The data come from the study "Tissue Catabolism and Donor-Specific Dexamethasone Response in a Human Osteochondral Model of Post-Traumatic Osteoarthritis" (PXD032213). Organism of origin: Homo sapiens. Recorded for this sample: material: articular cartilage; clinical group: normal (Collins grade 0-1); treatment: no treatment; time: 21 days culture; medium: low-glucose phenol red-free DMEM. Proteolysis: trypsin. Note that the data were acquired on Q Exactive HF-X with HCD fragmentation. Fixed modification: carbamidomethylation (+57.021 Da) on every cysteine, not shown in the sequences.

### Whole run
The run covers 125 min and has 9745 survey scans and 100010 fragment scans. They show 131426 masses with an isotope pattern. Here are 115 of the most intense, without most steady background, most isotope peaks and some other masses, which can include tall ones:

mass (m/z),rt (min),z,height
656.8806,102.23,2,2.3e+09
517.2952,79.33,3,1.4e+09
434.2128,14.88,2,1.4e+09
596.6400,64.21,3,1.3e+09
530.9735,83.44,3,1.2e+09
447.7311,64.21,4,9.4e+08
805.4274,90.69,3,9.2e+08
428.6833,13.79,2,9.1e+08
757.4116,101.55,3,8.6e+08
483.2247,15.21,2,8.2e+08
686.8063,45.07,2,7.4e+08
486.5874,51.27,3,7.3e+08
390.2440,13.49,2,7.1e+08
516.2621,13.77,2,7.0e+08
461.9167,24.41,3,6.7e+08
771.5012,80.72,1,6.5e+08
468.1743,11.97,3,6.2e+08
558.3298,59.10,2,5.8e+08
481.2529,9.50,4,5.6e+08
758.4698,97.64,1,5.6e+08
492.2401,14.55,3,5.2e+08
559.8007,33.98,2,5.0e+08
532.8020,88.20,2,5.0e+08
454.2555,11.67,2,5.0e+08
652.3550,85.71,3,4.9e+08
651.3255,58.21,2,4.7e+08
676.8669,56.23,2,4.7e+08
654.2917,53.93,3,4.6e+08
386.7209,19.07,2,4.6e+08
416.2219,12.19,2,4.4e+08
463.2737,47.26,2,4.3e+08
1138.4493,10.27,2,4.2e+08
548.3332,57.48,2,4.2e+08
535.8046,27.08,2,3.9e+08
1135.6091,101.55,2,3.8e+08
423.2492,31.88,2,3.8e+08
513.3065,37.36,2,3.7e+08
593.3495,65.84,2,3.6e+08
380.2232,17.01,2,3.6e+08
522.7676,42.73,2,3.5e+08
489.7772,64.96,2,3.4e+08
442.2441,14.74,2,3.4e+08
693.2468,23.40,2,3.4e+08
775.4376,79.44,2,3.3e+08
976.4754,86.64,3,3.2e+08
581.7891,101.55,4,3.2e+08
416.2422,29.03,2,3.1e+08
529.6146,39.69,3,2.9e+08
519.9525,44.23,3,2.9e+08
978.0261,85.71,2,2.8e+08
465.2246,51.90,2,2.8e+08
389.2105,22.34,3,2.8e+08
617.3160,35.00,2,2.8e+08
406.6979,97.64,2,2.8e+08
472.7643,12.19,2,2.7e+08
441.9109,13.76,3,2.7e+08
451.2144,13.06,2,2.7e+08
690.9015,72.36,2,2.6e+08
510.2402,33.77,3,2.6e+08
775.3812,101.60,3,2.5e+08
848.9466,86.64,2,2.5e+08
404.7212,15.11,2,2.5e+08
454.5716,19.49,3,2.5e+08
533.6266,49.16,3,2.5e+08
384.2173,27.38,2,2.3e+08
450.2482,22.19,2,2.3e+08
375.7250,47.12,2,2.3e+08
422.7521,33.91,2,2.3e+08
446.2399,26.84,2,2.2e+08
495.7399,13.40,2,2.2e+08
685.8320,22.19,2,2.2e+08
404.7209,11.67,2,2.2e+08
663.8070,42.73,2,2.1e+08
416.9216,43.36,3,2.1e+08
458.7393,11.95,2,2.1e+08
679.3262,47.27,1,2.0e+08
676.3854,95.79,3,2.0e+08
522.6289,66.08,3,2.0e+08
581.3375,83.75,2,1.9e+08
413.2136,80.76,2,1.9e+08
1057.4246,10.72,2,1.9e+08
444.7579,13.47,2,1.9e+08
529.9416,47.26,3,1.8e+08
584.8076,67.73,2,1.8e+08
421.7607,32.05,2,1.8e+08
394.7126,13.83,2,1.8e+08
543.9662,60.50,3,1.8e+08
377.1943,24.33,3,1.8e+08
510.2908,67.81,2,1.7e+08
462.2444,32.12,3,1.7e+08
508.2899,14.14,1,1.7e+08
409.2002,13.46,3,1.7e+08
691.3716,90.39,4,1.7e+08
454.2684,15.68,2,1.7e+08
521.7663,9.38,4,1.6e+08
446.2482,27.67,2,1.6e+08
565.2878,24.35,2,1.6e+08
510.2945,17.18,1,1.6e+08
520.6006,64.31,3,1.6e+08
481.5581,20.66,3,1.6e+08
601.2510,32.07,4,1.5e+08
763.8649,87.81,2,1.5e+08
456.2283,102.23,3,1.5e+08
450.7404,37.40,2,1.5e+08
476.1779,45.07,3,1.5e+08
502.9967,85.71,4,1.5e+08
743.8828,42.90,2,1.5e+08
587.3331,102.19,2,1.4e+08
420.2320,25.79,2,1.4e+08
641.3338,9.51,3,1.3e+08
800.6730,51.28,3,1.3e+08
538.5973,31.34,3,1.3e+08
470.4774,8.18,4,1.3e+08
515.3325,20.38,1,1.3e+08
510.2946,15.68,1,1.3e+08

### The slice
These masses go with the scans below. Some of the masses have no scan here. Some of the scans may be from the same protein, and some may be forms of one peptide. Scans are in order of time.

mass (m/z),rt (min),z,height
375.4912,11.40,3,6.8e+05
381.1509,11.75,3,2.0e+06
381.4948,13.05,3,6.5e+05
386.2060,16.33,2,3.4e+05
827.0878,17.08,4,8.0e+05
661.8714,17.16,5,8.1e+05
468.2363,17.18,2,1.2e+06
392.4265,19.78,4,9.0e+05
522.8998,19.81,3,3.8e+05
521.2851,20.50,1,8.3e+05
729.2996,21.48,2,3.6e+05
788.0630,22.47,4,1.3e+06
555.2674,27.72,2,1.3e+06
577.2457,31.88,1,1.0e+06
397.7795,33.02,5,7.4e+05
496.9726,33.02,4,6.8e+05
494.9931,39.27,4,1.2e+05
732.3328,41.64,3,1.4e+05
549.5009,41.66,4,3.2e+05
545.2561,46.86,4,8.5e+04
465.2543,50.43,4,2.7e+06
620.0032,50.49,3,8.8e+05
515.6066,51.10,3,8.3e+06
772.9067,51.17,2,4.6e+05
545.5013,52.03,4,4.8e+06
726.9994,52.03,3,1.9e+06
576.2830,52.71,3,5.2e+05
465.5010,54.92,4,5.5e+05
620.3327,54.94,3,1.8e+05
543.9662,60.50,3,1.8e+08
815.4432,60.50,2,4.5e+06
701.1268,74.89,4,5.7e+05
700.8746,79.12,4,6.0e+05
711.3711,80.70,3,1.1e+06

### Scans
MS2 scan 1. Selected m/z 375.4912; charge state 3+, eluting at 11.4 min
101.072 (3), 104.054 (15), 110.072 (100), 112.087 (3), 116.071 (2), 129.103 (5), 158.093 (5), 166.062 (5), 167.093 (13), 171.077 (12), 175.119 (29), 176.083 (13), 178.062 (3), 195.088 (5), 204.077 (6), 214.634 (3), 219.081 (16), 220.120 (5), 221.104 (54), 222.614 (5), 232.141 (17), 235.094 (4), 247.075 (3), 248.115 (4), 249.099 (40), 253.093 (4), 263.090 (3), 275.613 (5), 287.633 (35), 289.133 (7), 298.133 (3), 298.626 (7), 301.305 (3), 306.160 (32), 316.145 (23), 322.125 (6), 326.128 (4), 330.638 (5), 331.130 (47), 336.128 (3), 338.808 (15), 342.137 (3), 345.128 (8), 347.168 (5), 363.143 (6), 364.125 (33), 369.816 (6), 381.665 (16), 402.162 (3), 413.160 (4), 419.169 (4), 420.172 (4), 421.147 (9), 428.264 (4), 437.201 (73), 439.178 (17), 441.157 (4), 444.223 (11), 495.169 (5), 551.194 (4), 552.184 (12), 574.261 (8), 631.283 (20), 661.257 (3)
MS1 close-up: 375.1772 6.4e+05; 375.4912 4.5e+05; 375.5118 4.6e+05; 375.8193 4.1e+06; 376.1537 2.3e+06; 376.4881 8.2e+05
Suggested sequence: QHD(-18.01)MGHMMR (80%); anything else (20%)
Source protein: Fibronectin (FN1, P02751), if the peptide is right
Identified fragments:
ion	m/z
y1+	175.119
y2+	306.160
y3+	437.201
y4+	574.261
y4++	287.633
y5+	631.283
y5++	316.145
y6++	381.665
b3+	363.143
y1-NH3+	158.093
y2-NH3+	289.133
y3-NH3+	420.172
b2-H2O+	248.115
b2-NH3+	249.099
b3-H2O+	345.128
a1+	101.072
precursor-NH3+++	369.816
internal GH-CO	167.093
internal GH	195.088
internal MM-CO	235.094
internal MM	263.090
internal MGH	326.128
imm. M	104.054
imm. H	110.072
imm. R-NH3	112.087

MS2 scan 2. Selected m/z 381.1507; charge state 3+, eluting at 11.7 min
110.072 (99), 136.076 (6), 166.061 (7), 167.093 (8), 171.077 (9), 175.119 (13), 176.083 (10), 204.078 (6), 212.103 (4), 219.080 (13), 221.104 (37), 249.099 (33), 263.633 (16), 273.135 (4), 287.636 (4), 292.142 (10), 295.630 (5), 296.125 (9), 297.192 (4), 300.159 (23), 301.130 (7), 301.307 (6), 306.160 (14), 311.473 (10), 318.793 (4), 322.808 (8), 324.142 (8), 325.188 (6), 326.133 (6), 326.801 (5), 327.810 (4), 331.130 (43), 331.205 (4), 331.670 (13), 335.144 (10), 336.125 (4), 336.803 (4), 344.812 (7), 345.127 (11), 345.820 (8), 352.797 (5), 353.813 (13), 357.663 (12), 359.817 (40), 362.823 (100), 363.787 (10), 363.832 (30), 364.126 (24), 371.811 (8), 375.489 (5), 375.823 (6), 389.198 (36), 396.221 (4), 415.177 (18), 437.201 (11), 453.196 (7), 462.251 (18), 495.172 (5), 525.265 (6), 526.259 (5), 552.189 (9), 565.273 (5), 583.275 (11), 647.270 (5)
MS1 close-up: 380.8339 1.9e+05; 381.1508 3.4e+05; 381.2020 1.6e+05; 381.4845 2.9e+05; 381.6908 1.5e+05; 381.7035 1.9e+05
Suggested sequence: (-17.03)-QHDMGHM(+15.99)MR (98%)
Source protein: Fibronectin (FN1, P02751)
Identified fragments:
ion	m/z
y1+	175.119
y2+	306.160
y3+	453.196
y4++	295.630
y5++	324.142
b2+	249.099
b3+	364.126
b4+	495.172
b5+	552.189
b6++	345.127
y3-CH4SO+	389.198
y4-CH4SO+	526.259
y4-CH4SO++	263.633
y5-CH4SO+	583.275
y5-CH4SO++	292.142
a2+	221.104
precursor-CH4SO+++	359.817
imm. H	110.072

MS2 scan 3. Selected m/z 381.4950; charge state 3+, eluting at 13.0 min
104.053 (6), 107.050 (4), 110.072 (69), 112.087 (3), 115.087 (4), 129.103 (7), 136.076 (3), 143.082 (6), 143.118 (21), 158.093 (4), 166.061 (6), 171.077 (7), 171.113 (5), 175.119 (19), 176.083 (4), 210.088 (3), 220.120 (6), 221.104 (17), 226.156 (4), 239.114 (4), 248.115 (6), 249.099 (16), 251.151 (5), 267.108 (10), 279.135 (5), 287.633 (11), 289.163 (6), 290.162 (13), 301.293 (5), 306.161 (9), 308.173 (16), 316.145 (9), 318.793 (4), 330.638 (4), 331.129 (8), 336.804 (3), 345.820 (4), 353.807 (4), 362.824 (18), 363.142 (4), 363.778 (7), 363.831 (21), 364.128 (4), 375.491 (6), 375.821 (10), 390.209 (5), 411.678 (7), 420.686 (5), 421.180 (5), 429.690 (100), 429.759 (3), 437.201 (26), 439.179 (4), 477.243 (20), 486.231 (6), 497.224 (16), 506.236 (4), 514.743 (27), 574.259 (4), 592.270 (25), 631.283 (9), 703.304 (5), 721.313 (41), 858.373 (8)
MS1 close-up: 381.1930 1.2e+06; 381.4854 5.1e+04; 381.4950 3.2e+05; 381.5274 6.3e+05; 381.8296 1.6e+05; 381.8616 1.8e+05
Suggested sequence: QHDMGHMMR (99%)
Source protein: Fibronectin (FN1, P02751)
Identified fragments:
ion	m/z
y1+	175.119
y2+	306.161
y3+	437.201
y4+	574.259
y4++	287.633
y5+	631.283
y5++	316.145
y7++	439.179
y1-NH3+	158.093
b2-H2O+	248.115
b2-NH3+	249.099
b3-H2O+	363.142
b3-NH3+	364.128
precursor-H2O+++	375.491
precursor-NH3+++	375.821
imm. M	104.053
imm. H	110.072
imm. R-NH3	112.087
Probable co-eluting peptide: LGIHEDSTNR, 3+, precursor 381.19. Ions: b2+ 171.113, y2+ 289.163, y3+ 390.209, y4+ 477.243, y5+ 592.270, y6+ 721.313, y7+ 858.373

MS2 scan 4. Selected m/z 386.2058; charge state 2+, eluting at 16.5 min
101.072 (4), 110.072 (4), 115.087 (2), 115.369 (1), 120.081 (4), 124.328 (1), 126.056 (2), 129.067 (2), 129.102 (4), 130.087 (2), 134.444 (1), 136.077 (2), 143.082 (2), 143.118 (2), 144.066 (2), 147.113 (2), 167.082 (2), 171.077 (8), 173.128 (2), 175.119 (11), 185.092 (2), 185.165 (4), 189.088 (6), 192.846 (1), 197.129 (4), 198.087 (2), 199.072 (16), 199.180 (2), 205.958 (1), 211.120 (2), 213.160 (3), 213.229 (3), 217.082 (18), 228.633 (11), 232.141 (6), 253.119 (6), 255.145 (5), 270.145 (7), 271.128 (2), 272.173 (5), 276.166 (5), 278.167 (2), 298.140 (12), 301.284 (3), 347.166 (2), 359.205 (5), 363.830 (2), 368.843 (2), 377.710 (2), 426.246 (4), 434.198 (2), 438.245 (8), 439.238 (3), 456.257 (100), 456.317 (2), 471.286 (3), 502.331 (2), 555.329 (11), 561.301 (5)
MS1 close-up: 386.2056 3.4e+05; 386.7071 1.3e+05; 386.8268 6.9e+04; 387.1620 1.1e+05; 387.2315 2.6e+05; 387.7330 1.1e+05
Suggested sequence: DTVPSPR (99%)
Source protein: Fibronectin (FN1, P02751)
Identified fragments:
ion	m/z
y1+	175.119
y2+	272.173
y3+	359.205
y4+	456.257
y4++	228.633
y5+	555.329
y5++	278.167
b2+	217.082
y2-NH3+	255.145
y4-H2O+	438.245
b2-H2O+	199.072
b3-H2O+	298.140
a2+	189.088
internal PS-H2O	167.082
internal PS	185.092
internal VP	197.129

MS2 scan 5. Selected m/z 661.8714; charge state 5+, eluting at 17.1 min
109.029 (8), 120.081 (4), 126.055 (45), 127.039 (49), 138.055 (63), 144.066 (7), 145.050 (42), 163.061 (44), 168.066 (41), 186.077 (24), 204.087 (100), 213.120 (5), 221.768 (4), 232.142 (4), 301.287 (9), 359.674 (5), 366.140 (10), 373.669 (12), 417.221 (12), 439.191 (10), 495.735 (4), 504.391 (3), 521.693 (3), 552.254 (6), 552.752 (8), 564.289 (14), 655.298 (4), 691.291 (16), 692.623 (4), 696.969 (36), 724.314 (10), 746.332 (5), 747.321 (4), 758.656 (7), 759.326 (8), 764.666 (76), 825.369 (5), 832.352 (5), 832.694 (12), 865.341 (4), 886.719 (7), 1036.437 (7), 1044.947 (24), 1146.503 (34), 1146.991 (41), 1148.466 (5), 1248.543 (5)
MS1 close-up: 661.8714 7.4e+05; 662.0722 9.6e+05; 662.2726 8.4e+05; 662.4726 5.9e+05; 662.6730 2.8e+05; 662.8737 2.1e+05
Suggested sequence: RHEEGHMLN(+1216.42)CTCFGQGR (90%)
Source protein: Fibronectin (FN1, P02751)
Identified fragments:
ion	m/z
y2+	232.142
y4+	417.221
y5+	564.289
y6+	724.314
y7+	825.369
b4+	552.254
b6+	746.332
b6++	373.669
b7++	439.191
b8++	495.735
b9++	552.752
b14++	865.341
HexNAc fragment oxonium	138.055
HexNAc fragment oxonium	144.066
HexNAc-2H2O oxonium	168.066
HexNAc-H2O oxonium	186.077
HexNAc oxonium	204.087
HexHexNAc oxonium	366.140
Y0+++	696.969
Y1+++	764.666
Y2+++	832.352
Y0++	1044.947
Y1++	1146.503
imm. F	120.081
Y2+++ M+1	832.694

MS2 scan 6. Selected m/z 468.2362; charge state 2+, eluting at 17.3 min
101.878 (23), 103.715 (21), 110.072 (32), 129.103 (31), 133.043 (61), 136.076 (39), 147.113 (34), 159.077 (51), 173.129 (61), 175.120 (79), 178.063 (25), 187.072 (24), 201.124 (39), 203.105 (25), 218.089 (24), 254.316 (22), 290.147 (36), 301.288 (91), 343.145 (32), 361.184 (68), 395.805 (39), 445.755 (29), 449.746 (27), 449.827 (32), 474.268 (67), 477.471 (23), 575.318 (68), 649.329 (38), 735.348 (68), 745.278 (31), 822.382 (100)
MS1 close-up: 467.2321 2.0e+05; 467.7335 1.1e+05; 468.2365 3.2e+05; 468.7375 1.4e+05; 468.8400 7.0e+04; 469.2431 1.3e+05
Suggested sequence: ISCTIAN(+0.98)R (98%)
Source protein: Fibronectin (FN1, P02751)
Identified fragments:
ion	m/z
y1+	175.120
y2+	290.147
y3+	361.184
y4+	474.268
y5+	575.318
y6+	735.348
y7+	822.382
b2+	201.124
b3-H2O+	343.145
a2+	173.129
internal AN(+0.98)-CO	159.077
internal AN(+0.98)	187.072
imm. C(cam)	133.043

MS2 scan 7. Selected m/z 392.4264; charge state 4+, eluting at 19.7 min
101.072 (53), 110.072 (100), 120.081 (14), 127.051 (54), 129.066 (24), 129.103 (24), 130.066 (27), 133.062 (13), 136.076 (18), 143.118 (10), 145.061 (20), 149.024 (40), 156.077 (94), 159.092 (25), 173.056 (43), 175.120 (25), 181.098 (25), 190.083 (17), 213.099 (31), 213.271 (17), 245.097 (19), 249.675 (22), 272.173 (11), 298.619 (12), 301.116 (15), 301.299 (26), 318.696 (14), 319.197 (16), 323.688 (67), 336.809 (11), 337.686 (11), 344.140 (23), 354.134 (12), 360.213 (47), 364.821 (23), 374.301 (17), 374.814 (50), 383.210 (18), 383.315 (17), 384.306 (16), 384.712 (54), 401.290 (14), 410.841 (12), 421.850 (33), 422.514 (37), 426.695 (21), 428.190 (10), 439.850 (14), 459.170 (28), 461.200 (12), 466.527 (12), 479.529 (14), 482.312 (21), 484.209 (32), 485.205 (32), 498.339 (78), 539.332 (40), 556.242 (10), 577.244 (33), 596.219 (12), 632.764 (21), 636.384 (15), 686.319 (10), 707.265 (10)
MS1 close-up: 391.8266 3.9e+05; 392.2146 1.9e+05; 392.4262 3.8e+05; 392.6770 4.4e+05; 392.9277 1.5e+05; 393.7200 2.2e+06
Suggested sequence: IGDQWDKQHDMGH (99%)
Source protein: Fibronectin (FN1, P02751)
Identified fragments:
ion	m/z
y1+	156.077
y2+	213.099
y3+	344.140
y4+	459.170
y5++	298.619
y7++	426.695
y8++	484.209
y9++	577.244
y12+++	485.205
y6-NH3+	707.265
y6-NH3++	354.134
y10-NH3++	632.764
a2+	143.118
internal GDQ	301.116
imm. Q	101.072
imm. H	110.072
imm. W	159.092

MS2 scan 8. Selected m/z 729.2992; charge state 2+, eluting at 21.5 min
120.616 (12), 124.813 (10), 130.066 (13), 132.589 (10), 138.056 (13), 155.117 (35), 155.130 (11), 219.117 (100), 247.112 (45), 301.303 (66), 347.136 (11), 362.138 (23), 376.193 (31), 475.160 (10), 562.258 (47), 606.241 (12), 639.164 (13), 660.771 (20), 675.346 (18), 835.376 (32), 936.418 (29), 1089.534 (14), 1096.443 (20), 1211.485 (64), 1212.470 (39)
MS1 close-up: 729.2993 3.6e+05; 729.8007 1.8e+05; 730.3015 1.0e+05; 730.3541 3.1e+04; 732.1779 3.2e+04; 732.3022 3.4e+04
Suggested sequence: M(+15.99)VDCTCLGEGSGR (99%)
Source protein: Fibronectin (FN1, P02751)
Identified fragments:
ion	m/z
y4+	376.193
y6+	562.258
y7+	675.346
y8+	835.376
y9+	936.418
y10+	1096.443
y11+	1211.485
y11++	606.241
b2+	247.112
b3+	362.138
a2+	219.117

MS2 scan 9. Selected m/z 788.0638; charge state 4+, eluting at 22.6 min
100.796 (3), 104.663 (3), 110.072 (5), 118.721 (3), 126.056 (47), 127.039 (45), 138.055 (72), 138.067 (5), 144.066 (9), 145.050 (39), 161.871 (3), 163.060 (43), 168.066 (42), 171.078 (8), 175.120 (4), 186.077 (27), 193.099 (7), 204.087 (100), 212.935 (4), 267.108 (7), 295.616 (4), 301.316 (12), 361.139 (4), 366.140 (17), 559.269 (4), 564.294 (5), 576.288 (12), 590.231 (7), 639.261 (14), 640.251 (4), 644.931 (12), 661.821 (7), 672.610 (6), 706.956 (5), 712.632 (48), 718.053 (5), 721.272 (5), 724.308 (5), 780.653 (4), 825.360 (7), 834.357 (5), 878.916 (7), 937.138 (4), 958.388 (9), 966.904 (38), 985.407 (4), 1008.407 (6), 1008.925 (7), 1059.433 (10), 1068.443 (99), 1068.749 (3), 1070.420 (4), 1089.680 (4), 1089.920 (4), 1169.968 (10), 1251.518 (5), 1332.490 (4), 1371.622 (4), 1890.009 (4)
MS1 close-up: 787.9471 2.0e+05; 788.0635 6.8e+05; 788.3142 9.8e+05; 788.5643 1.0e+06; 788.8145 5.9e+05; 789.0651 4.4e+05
Suggested sequence: HEEGHMLN(+1216.42)CTCFGQGR (90%)
Source protein: Fibronectin (FN1, P02751)
Identified fragments:
ion	m/z
y1+	175.120
y5+	564.294
y6+	724.308
y7+	825.360
y8+	985.407
b2+	267.108
b5+	590.231
b5++	295.616
b6+	721.272
b6++	361.139
b7+	834.357
HexNAc fragment oxonium	138.055
HexNAc fragment oxonium	144.066
HexNAc-2H2O oxonium	168.066
HexNAc-H2O oxonium	186.077
HexNAc oxonium	204.087
HexHexNAc oxonium	366.140
Y0+++	644.931
Y1+++	712.632
Y0++	966.904
Y1++	1068.443
Y2++	1169.968
imm. H	110.072

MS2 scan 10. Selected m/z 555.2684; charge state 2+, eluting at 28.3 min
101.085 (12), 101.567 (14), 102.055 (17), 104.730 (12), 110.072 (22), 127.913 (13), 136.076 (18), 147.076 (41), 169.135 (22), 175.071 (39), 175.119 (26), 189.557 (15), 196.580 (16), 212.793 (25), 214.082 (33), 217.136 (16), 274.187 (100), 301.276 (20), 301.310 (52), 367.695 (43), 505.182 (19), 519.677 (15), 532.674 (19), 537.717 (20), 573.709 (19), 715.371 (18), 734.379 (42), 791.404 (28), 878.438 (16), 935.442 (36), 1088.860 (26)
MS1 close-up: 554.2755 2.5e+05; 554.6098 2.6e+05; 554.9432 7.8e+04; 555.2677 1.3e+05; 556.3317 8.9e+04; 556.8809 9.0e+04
Suggested sequence: SSGSGPFTDVR (99%)
Source protein: Fibronectin (FN1, P02751)
Identified fragments:
ion	m/z
y1+	175.119
y2+	274.187
y6+	734.379
y6++	367.695
y7+	791.404
y8+	878.438
b2+	175.071
b3-H2O+	214.082
a2+	147.076

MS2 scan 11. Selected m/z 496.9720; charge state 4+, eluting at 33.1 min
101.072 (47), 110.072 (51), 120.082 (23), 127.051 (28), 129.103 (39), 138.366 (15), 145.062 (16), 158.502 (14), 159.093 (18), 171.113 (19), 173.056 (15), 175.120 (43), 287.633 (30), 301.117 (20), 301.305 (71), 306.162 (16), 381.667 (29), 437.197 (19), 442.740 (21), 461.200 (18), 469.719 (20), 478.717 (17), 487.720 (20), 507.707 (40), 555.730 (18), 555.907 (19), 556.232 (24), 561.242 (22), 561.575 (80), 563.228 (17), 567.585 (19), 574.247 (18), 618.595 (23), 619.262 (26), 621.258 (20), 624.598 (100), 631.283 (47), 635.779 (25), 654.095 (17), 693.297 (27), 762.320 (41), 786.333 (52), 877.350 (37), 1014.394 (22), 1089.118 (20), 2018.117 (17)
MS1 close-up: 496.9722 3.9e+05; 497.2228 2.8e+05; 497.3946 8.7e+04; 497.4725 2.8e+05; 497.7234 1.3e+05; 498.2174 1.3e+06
Compared with scan 7, the neutral mass is about 418.18 Da heavier. Shifted by that mass, divided by the ion's charge: that scan's y1+ to 574.247 (y4+ here), y2+ to 631.283 (y5+ here), y3+ to 762.320 (y6+ here), y4+ to 877.350 (y7+ here), y5++ to 507.707 (y8++ here).
Suggested sequence: IGDQWDKQHDMGHMMR (99%)
Source protein: Fibronectin (FN1, P02751)
Identified fragments:
ion	m/z
y1+	175.120
y2+	306.162
y3+	437.197
y4+	574.247
y4++	287.633
y5+	631.283
y6+	762.320
y6++	381.667
y7+	877.350
y8+	1014.394
y8++	507.707
y10++	635.779
y11++	693.297
y12++	786.333
y15+++	624.598
b2+	171.113
y9-NH3++	563.228
internal GD-CO	145.062
internal GD	173.056
internal GDQ	301.117
imm. Q	101.072
imm. H	110.072
imm. W	159.093

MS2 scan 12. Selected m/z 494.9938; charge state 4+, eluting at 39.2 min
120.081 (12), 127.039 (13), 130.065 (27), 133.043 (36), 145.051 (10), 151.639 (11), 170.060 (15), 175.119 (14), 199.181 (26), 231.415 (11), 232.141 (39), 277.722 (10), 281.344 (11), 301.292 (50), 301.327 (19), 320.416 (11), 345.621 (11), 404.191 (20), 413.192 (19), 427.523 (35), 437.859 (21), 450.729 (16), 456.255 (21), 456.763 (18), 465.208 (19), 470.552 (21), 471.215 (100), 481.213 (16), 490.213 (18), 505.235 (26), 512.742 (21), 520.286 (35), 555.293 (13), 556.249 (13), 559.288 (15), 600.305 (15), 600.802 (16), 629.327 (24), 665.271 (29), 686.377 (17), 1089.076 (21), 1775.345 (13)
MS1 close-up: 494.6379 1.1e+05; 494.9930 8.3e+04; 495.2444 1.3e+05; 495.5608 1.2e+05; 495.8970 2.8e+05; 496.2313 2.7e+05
Suggested sequence: KDNRGNLLQCICTGN(+0.98)GR (98%)
Source protein: Fibronectin (FN1, P02751)
Identified fragments:
ion	m/z
y1+	175.119
y2+	232.141
y4+	404.191
y5+	505.235
y6+	665.271
b8++	456.255
b9++	520.286
b10++	600.305
imm. C(cam)	133.043
b10++ M+1	600.802

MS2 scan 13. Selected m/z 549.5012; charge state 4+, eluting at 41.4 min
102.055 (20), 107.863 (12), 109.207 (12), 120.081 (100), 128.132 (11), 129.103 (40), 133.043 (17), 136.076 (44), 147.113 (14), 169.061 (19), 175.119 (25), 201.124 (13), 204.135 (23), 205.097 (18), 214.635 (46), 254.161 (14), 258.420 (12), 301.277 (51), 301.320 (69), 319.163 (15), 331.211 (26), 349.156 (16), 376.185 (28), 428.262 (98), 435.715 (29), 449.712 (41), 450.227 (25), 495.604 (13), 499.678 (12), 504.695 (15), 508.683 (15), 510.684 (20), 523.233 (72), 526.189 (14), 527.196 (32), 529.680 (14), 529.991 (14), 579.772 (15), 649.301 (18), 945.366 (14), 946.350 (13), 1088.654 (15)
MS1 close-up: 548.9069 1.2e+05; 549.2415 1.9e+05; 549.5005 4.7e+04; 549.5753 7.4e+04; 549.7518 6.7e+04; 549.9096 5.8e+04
Suggested sequence: RPHETGGYM(+15.99)LECVCLGN(+0.98)GK (95%)
Source protein: Fibronectin (FN1, P02751)
Identified fragments:
ion	m/z
y1+	147.113
y2+	204.135
y3+	319.163
y4+	376.185
y6+	649.301
b2+	254.161
b8++	449.712
b9++	523.233
b9+++	349.156
b10++	579.772
y1-H2O+	129.103
imm. E	102.055
imm. C(cam)	133.043
imm. Y	136.076

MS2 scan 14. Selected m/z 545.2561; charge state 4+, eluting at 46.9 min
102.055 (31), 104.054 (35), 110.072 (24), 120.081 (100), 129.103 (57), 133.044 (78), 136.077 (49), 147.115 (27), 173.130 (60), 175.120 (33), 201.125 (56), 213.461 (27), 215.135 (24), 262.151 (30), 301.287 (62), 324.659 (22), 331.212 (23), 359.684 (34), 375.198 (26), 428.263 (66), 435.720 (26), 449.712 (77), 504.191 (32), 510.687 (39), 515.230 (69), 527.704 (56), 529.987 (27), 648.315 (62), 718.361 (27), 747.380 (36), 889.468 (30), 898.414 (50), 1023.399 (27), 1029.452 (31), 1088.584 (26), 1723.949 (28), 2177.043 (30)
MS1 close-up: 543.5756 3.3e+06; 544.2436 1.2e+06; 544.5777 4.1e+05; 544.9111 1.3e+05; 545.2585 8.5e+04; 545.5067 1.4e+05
Suggested sequence: RPHETGGYMLECVCLGNGK (90%)
Source protein: Fibronectin (FN1, P02751)
Identified fragments:
ion	m/z
y1+	147.115
y4+	375.198
y6+	648.315
y6++	324.659
y7+	747.380
b8+	898.414
b8++	449.712
b9+	1029.452
b9++	515.230
y1-H2O+	129.103
imm. E	102.055
imm. M	104.054
imm. H	110.072
imm. C(cam)	133.044
imm. Y	136.077

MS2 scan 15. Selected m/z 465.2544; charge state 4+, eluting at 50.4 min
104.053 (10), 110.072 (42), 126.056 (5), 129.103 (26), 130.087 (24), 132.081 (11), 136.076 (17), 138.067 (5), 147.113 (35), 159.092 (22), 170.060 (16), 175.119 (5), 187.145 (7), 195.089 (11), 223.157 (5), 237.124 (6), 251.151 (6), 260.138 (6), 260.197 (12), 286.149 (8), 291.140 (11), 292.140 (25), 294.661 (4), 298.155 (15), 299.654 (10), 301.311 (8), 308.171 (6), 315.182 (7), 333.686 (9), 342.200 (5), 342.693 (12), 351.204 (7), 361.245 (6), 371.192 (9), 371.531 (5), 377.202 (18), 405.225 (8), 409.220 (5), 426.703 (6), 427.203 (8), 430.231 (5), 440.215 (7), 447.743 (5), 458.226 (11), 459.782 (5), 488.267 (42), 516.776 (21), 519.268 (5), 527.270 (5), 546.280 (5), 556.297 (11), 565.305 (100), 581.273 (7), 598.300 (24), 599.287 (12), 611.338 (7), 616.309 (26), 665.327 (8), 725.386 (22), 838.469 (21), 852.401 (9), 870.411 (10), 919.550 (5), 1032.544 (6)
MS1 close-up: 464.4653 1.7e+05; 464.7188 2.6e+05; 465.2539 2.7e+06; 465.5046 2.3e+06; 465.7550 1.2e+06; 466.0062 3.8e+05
Suggested sequence: WKEATIPGHLNSYTIK (99%)
Source protein: Fibronectin (FN1, P02751)
Identified fragments:
ion	m/z
y1+	147.113
y2+	260.197
y3+	361.245
y5+	611.338
y6+	725.386
y7+	838.469
y8++	488.267
y9+	1032.544
y9++	516.776
y10++	565.305
y10+++	377.202
b2+	315.182
b5+	616.309
y1-H2O+	129.103
y1-NH3+	130.087
y10-H2O++	556.297
b2-NH3+	298.155
b3-NH3+	427.203
b5-H2O+	598.300
b5-NH3+	599.287
b5-H2O++	299.654
internal GH	195.089
internal HL-CO	223.157
internal HL	251.151
internal PGH	292.140
internal GHL	308.171
internal IPGH	405.225
internal KEAT	430.231
internal PGHLN	519.268
imm. H	110.072
imm. Y	136.076
imm. W	159.092

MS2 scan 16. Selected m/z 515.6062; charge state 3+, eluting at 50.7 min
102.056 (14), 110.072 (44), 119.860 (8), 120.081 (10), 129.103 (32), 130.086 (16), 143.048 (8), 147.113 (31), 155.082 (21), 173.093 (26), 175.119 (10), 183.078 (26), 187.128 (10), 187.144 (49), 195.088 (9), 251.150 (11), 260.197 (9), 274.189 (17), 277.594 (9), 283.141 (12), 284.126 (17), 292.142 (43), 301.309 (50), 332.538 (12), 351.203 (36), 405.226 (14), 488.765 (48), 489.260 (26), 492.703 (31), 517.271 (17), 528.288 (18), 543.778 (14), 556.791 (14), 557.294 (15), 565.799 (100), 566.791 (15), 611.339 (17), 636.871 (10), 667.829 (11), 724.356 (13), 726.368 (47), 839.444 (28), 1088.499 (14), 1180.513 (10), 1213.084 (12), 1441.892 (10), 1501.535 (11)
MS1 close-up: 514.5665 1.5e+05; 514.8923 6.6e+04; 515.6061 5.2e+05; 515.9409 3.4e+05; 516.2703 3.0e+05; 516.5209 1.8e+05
Against scan 15, the neutral mass is about 313.19 Da lighter. The peaks in common include scan 15's y1+, y2+ and y5+.
Suggested sequence: EATIPGHLN(+0.98)SYTIK (99%)
Source protein: Fibronectin (FN1, P02751)
Identified fragments:
ion	m/z
y1+	147.113
y2+	260.197
y5+	611.339
y6+	726.368
y7+	839.444
y8++	488.765
y9++	517.271
y10++	565.799
y1-H2O+	129.103
y1-NH3+	130.086
y10-H2O++	556.791
b2-H2O+	183.078
b3-H2O+	284.126
a1+	102.056
a2+	173.093
internal PG	155.082
internal GH	195.088
internal HL	251.150
internal PGH	292.142
internal IPGH	405.226
imm. H	110.072
y10-H2O++ M+1	557.294

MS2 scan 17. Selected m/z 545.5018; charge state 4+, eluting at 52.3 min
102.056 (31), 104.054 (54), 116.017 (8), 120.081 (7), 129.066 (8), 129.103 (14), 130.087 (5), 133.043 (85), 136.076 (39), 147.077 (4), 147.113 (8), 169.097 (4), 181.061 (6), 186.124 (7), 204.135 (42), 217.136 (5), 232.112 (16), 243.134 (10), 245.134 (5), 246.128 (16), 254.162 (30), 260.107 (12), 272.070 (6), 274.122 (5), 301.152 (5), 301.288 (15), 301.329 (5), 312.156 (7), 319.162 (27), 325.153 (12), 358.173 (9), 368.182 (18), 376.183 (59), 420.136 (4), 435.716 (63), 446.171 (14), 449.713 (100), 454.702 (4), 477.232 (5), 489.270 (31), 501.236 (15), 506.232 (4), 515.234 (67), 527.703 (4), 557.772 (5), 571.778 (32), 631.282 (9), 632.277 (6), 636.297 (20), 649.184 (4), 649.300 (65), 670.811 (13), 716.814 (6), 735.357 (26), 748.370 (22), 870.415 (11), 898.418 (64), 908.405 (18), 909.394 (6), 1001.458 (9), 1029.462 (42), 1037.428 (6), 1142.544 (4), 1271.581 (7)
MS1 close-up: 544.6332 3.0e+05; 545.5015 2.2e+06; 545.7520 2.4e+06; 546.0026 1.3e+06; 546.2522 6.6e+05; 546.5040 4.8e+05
Compared with scan 14, the neutral mass is about 0.98 Da heavier. Shared peaks include that scan's b8+, b8++, b9+, b9++ and y1+. Shifted by that mass, divided by the ion's charge: scan 14's y4+ to 376.183, y6+ to 649.300, y6++ to 325.153, y7+ to 748.370.
Suggested sequence: RPHETGGYMLECVCLGN(+0.98)GK (99%)
Source protein: Fibronectin (FN1, P02751)
Identified fragments:
ion	m/z
y1+	147.113
y2+	204.135
y3+	319.162
y4+	376.183
y5+	489.270
y6+	649.300
y6++	325.153
y7+	748.370
y8+	908.405
y8++	454.702
b2+	254.162
b7+	735.357
b7++	368.182
b8+	898.418
b8++	449.713
b9+	1029.462
b9++	515.234
b10+	1142.544
b10++	571.778
b11+	1271.581
b11++	636.297
y1-H2O+	129.103
y1-NH3+	130.087
y2-H2O+	186.124
y3-H2O+	301.152
y4-H2O+	358.173
y6-NH3+	632.277
b9-H2O++	506.232
a9+	1001.458
internal ML-CO	217.136
internal CV-CO	232.112
internal LE	243.134
internal ML	245.134
internal CL-CO	246.128
internal CV	260.107
internal CL	274.122
internal CVC	420.136
internal CLGN(+0.98)	446.171
imm. E	102.056
imm. M	104.054
imm. C(cam)	133.043
imm. Y	136.076

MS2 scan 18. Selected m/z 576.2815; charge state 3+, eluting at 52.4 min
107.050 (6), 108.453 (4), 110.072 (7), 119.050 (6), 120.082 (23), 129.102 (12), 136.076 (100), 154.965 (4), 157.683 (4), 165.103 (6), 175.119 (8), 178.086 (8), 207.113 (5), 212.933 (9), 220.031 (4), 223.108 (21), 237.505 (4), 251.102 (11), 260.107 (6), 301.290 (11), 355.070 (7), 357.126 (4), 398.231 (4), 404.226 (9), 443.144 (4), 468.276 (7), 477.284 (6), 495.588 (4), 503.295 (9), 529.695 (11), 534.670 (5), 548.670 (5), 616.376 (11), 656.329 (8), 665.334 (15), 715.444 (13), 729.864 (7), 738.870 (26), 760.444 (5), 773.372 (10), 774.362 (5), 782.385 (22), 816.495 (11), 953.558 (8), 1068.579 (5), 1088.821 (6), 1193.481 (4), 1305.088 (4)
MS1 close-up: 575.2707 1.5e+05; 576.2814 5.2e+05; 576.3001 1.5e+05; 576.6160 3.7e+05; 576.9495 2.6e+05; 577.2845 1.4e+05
Suggested sequence: YSFCTDHTVLVQTR (99%)
Source protein: Fibronectin (FN1, P02751)
Identified fragments:
ion	m/z
y1+	175.119
y3+	404.226
y4+	503.295
y5+	616.376
y6+	715.444
y7+	816.495
y8+	953.558
y8++	477.284
y9+	1068.579
y11++	665.334
y12++	738.870
y13++	782.385
b2+	251.102
y8-H2O++	468.276
y11-H2O++	656.329
y12-H2O++	729.864
y13-H2O++	773.372
a2+	223.108
imm. H	110.072
imm. F	120.082
imm. Y	136.076

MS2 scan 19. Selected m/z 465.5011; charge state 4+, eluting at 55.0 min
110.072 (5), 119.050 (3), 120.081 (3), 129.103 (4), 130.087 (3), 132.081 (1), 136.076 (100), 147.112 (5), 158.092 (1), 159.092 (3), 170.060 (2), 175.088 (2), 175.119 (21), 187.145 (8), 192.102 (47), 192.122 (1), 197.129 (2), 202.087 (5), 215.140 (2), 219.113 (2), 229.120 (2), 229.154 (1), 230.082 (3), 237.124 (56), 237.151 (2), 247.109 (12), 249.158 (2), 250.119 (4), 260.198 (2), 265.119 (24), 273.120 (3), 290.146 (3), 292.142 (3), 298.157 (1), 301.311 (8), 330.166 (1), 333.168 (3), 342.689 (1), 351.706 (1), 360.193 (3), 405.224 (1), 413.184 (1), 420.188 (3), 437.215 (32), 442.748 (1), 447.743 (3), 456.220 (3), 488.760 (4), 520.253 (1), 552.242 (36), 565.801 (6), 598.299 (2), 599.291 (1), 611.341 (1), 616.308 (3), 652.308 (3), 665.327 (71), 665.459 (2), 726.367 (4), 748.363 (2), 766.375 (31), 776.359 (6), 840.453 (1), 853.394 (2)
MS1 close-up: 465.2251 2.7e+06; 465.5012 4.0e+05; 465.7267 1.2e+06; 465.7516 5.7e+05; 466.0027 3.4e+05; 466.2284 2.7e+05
Against scan 15, this peptide measures about 0.99 Da heavier. The peaks in common include that scan's b5+, y1+, y2+ and y5+. Moved by the same mass, divided by the ion's charge: scan 15's y6+ to 726.367, y8++ to 488.760, y10++ to 565.801.
Suggested sequence: WKEATIPGHLN(+0.98)SYTIK (95%)
Source protein: Fibronectin (FN1, P02751)
Identified fragments:
ion	m/z
y1+	147.112
y2+	260.198
y5+	611.341
y6+	726.367
y8++	488.760
y10++	565.801
b2++	158.092
b5+	616.308
y1-H2O+	129.103
y1-NH3+	130.087
b2-NH3+	298.157
b5-H2O+	598.299
b5-NH3+	599.291
internal PGH	292.142
internal IPGH	405.224
internal PGHLN(+0.98)	520.253
imm. H	110.072
imm. Y	136.076
imm. W	159.092

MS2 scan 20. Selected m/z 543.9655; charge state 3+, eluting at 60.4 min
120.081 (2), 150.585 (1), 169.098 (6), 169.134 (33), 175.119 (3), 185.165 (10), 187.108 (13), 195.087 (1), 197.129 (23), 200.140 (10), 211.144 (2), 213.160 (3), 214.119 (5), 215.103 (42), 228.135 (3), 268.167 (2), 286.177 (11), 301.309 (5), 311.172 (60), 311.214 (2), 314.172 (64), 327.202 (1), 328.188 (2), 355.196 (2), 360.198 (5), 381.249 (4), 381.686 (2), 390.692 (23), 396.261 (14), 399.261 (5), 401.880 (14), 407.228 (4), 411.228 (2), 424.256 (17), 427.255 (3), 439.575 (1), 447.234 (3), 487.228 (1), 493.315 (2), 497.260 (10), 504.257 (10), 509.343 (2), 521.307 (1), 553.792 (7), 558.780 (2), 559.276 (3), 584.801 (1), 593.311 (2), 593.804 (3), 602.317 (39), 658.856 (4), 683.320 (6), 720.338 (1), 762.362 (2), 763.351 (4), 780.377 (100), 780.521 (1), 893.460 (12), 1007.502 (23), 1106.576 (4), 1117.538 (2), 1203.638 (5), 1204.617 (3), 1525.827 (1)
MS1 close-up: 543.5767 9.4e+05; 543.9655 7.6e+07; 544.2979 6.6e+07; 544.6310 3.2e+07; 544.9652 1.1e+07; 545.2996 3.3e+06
Suggested sequence: VDVIPVNLPGEHGQR (99%)
Source protein: Fibronectin (FN1, P02751)
Identified fragments:
ion	m/z
y1+	175.119
y3+	360.198
y4+	497.260
y6+	683.320
y7+	780.377
y7++	390.692
y8+	893.460
y8++	447.234
y9+	1007.502
y9++	504.257
y10+	1106.576
y10++	553.792
y11+	1203.638
y11++	602.317
y12++	658.856
y12+++	439.575
b2+	215.103
b3+	314.172
b4+	427.255
y7-H2O+	762.362
y7-NH3+	763.351
y7-H2O++	381.686
y11-H2O++	593.311
y11-NH3++	593.804
a2+	187.108
a3+	286.177
a4+	399.261
internal PV-CO	169.134
internal VI-CO	185.165
internal HG	195.087
internal PV	197.129
internal NL-CO	200.140
internal IP	211.144
internal VI	213.160
internal VN	214.119
internal NL	228.135
internal LPG	268.167
internal PVN	311.172
internal VNL	327.202
internal DVI	328.188
internal IPVN	424.256
internal PVNLP	521.307

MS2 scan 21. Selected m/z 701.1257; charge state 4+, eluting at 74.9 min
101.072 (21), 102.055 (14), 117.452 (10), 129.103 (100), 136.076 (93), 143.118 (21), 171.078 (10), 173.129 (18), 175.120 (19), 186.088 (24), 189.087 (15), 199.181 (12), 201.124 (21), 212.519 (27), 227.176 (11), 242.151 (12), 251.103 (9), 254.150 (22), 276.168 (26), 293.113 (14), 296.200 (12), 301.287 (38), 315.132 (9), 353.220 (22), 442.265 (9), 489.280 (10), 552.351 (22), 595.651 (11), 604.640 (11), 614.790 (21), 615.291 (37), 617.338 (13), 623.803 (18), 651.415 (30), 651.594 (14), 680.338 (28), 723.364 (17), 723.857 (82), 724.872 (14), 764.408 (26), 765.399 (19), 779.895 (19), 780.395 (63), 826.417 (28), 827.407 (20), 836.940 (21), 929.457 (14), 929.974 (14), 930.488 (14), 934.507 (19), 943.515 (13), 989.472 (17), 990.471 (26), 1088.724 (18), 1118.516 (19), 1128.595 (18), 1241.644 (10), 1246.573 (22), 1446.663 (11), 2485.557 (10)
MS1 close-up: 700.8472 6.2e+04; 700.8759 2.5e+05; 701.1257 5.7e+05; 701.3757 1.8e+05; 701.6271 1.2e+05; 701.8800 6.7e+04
Suggested sequence: GLKPGVVYEGQLISIQQYGHQ(+0.98)EVTR isolated at M+1 (85%); anything else (15%)
Source protein: Fibronectin (FN1, P02751)
Identified fragments:
ion	m/z
y1+	175.120
y2+	276.168
y7+	827.407
y8+	990.471
y9+	1118.516
y10+	1246.573
y10++	623.803
y11++	680.338
y12++	723.857
y13++	780.395
y14++	836.940
b6+	552.351
b7+	651.415
b9+	943.515
b11+	1128.595
y10-H2O++	614.790
y10-NH3++	615.291
a2+	143.118
internal IS-CO	173.129
internal GQ	186.088
internal LI-CO	199.181
internal IS	201.124
internal LI	227.176
internal QL	242.151
internal PGV	254.150
internal YE	293.113
internal EGQ	315.132
internal PGVV	353.220
internal QLIS	442.265
imm. Q	101.072
imm. E	102.055
imm. Y	136.076

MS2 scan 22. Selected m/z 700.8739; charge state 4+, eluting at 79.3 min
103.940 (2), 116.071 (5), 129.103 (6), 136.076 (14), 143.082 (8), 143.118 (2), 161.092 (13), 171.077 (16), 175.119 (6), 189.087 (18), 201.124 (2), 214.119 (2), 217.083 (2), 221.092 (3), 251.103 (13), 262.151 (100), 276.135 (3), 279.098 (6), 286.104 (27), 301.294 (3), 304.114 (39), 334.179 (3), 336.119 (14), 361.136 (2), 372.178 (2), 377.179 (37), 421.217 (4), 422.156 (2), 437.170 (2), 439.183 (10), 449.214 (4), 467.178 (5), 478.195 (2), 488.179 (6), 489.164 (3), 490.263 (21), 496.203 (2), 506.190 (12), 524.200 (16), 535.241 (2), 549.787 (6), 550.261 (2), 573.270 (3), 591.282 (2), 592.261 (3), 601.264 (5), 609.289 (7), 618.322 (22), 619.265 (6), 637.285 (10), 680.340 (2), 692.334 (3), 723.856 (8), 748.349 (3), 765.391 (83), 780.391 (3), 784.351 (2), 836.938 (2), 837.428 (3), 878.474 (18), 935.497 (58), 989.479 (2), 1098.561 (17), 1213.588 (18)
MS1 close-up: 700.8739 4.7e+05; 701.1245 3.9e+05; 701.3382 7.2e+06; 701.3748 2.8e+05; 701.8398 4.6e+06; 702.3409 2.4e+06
Suggested sequence: GLKPGVVYEGQLISIQ(+0.98)QYGHQEVTR (35%); GLKPGVVYEGQLISIQQ(+0.98)YGHQEVTR (30%); anything else (35%)
Localization is not certain.
Source protein: Fibronectin (FN1, P02751), if the peptide is right
Identified fragments under the best match:
ion	m/z
y1+	175.119
y8+	989.479
y11++	680.340
y12++	723.856
y13++	780.391
y14++	836.938
y9-H2O++	550.261
a2+	143.118
imm. Y	136.076

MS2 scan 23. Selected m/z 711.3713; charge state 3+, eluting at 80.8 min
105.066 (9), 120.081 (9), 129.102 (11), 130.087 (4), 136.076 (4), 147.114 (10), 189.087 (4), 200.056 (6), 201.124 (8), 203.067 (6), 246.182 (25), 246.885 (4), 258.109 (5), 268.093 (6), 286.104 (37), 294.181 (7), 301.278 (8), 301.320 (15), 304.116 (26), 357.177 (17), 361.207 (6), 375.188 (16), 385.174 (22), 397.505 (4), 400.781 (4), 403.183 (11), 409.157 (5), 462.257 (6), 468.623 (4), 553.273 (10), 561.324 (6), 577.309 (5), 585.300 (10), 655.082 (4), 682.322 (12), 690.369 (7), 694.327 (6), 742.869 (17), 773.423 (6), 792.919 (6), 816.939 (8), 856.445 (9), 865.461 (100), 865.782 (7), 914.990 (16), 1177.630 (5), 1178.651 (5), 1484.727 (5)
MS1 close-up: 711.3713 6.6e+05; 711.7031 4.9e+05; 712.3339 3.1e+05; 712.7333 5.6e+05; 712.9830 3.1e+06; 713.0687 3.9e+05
Suggested sequence: SDTVPSPRDLQFVEVTDVK (99%)
Source protein: Fibronectin (FN1, P02751)
Identified fragments:
ion	m/z
y1+	147.114
y2+	246.182
y3+	361.207
y4+	462.257
y5+	561.324
y6+	690.369
y10+	1177.630
y13++	773.423
y14++	816.939
y15++	865.461
y16++	914.990
b2+	203.067
b3+	304.116
b4+	403.183
y1-H2O+	129.102
y1-NH3+	130.087
y15-H2O++	856.445
b3-H2O+	286.104
b4-H2O+	385.174
a4+	375.188
internal TV	201.124
internal DLQ	357.177
internal PSPRD	553.273
imm. F	120.081

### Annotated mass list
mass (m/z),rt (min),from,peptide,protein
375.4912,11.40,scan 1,QHD(-18.01)MGHMMR (uncertain),"FN1, if the peptide is right"
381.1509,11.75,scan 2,(-17.03)-QHDMGHM(+15.99)MR,FN1
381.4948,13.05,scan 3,QHDMGHMMR,FN1
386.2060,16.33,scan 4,DTVPSPR,FN1
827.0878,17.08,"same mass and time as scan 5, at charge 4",RHEEGHMLN(+1216.42)CTCFGQGR,FN1
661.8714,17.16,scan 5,RHEEGHMLN(+1216.42)CTCFGQGR,FN1
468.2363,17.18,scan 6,ISCTIAN(+0.98)R,FN1
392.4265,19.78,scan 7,IGDQWDKQHDMGH,FN1
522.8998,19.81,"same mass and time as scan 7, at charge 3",IGDQWDKQHDMGH,FN1
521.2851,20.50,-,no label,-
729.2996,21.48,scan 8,M(+15.99)VDCTCLGEGSGR,FN1
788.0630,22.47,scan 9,HEEGHMLN(+1216.42)CTCFGQGR,FN1
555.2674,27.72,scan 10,SSGSGPFTDVR,FN1
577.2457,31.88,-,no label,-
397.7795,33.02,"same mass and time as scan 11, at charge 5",IGDQWDKQHDMGHMMR,FN1
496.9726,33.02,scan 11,IGDQWDKQHDMGHMMR,FN1
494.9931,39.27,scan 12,KDNRGNLLQCICTGN(+0.98)GR,FN1
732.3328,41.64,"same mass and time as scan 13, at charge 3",RPHETGGYM(+15.99)LECVCLGN(+0.98)GK,FN1
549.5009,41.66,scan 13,RPHETGGYM(+15.99)LECVCLGN(+0.98)GK,FN1
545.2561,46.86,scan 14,RPHETGGYMLECVCLGNGK,FN1
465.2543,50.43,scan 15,WKEATIPGHLNSYTIK,FN1
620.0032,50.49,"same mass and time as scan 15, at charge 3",WKEATIPGHLNSYTIK,FN1
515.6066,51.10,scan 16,EATIPGHLN(+0.98)SYTIK,FN1
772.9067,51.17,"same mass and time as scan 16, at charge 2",EATIPGHLN(+0.98)SYTIK,FN1
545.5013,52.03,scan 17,RPHETGGYMLECVCLGN(+0.98)GK,FN1
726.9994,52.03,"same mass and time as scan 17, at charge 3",RPHETGGYMLECVCLGN(+0.98)GK,FN1
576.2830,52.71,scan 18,YSFCTDHTVLVQTR,FN1
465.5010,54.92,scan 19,WKEATIPGHLN(+0.98)SYTIK,FN1
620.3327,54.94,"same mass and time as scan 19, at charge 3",WKEATIPGHLN(+0.98)SYTIK,FN1
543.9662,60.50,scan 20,VDVIPVNLPGEHGQR,FN1
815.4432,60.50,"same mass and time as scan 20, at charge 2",VDVIPVNLPGEHGQR,FN1
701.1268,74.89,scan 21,GLKPGVVYEGQLISIQQYGHQ(+0.98)EVTR isolated at M+1,FN1
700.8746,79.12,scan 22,GLKPGVVYEGQLISIQ(+0.98)QYGHQEVTR (only a guess),"FN1, if the peptide is right"
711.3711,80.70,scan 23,SDTVPSPRDLQFVEVTDVK,FN1

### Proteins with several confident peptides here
- Scans 2, 3, 4, 5, 6, 7, 8, 9, 10, 11, 12, 13, 14, 15, 16, 17, 18, 19, 20, 21 and 23: 17 peptides of Fibronectin (FN1, P02751). These scans cover residues 133-140, 156-174, 210-222, 249-265, 280-290, 398-411, 480-495, 534-550, 654-694, 904-922 and 939-953 of its 2477 residues. Scans 1 and 22 may belong here too.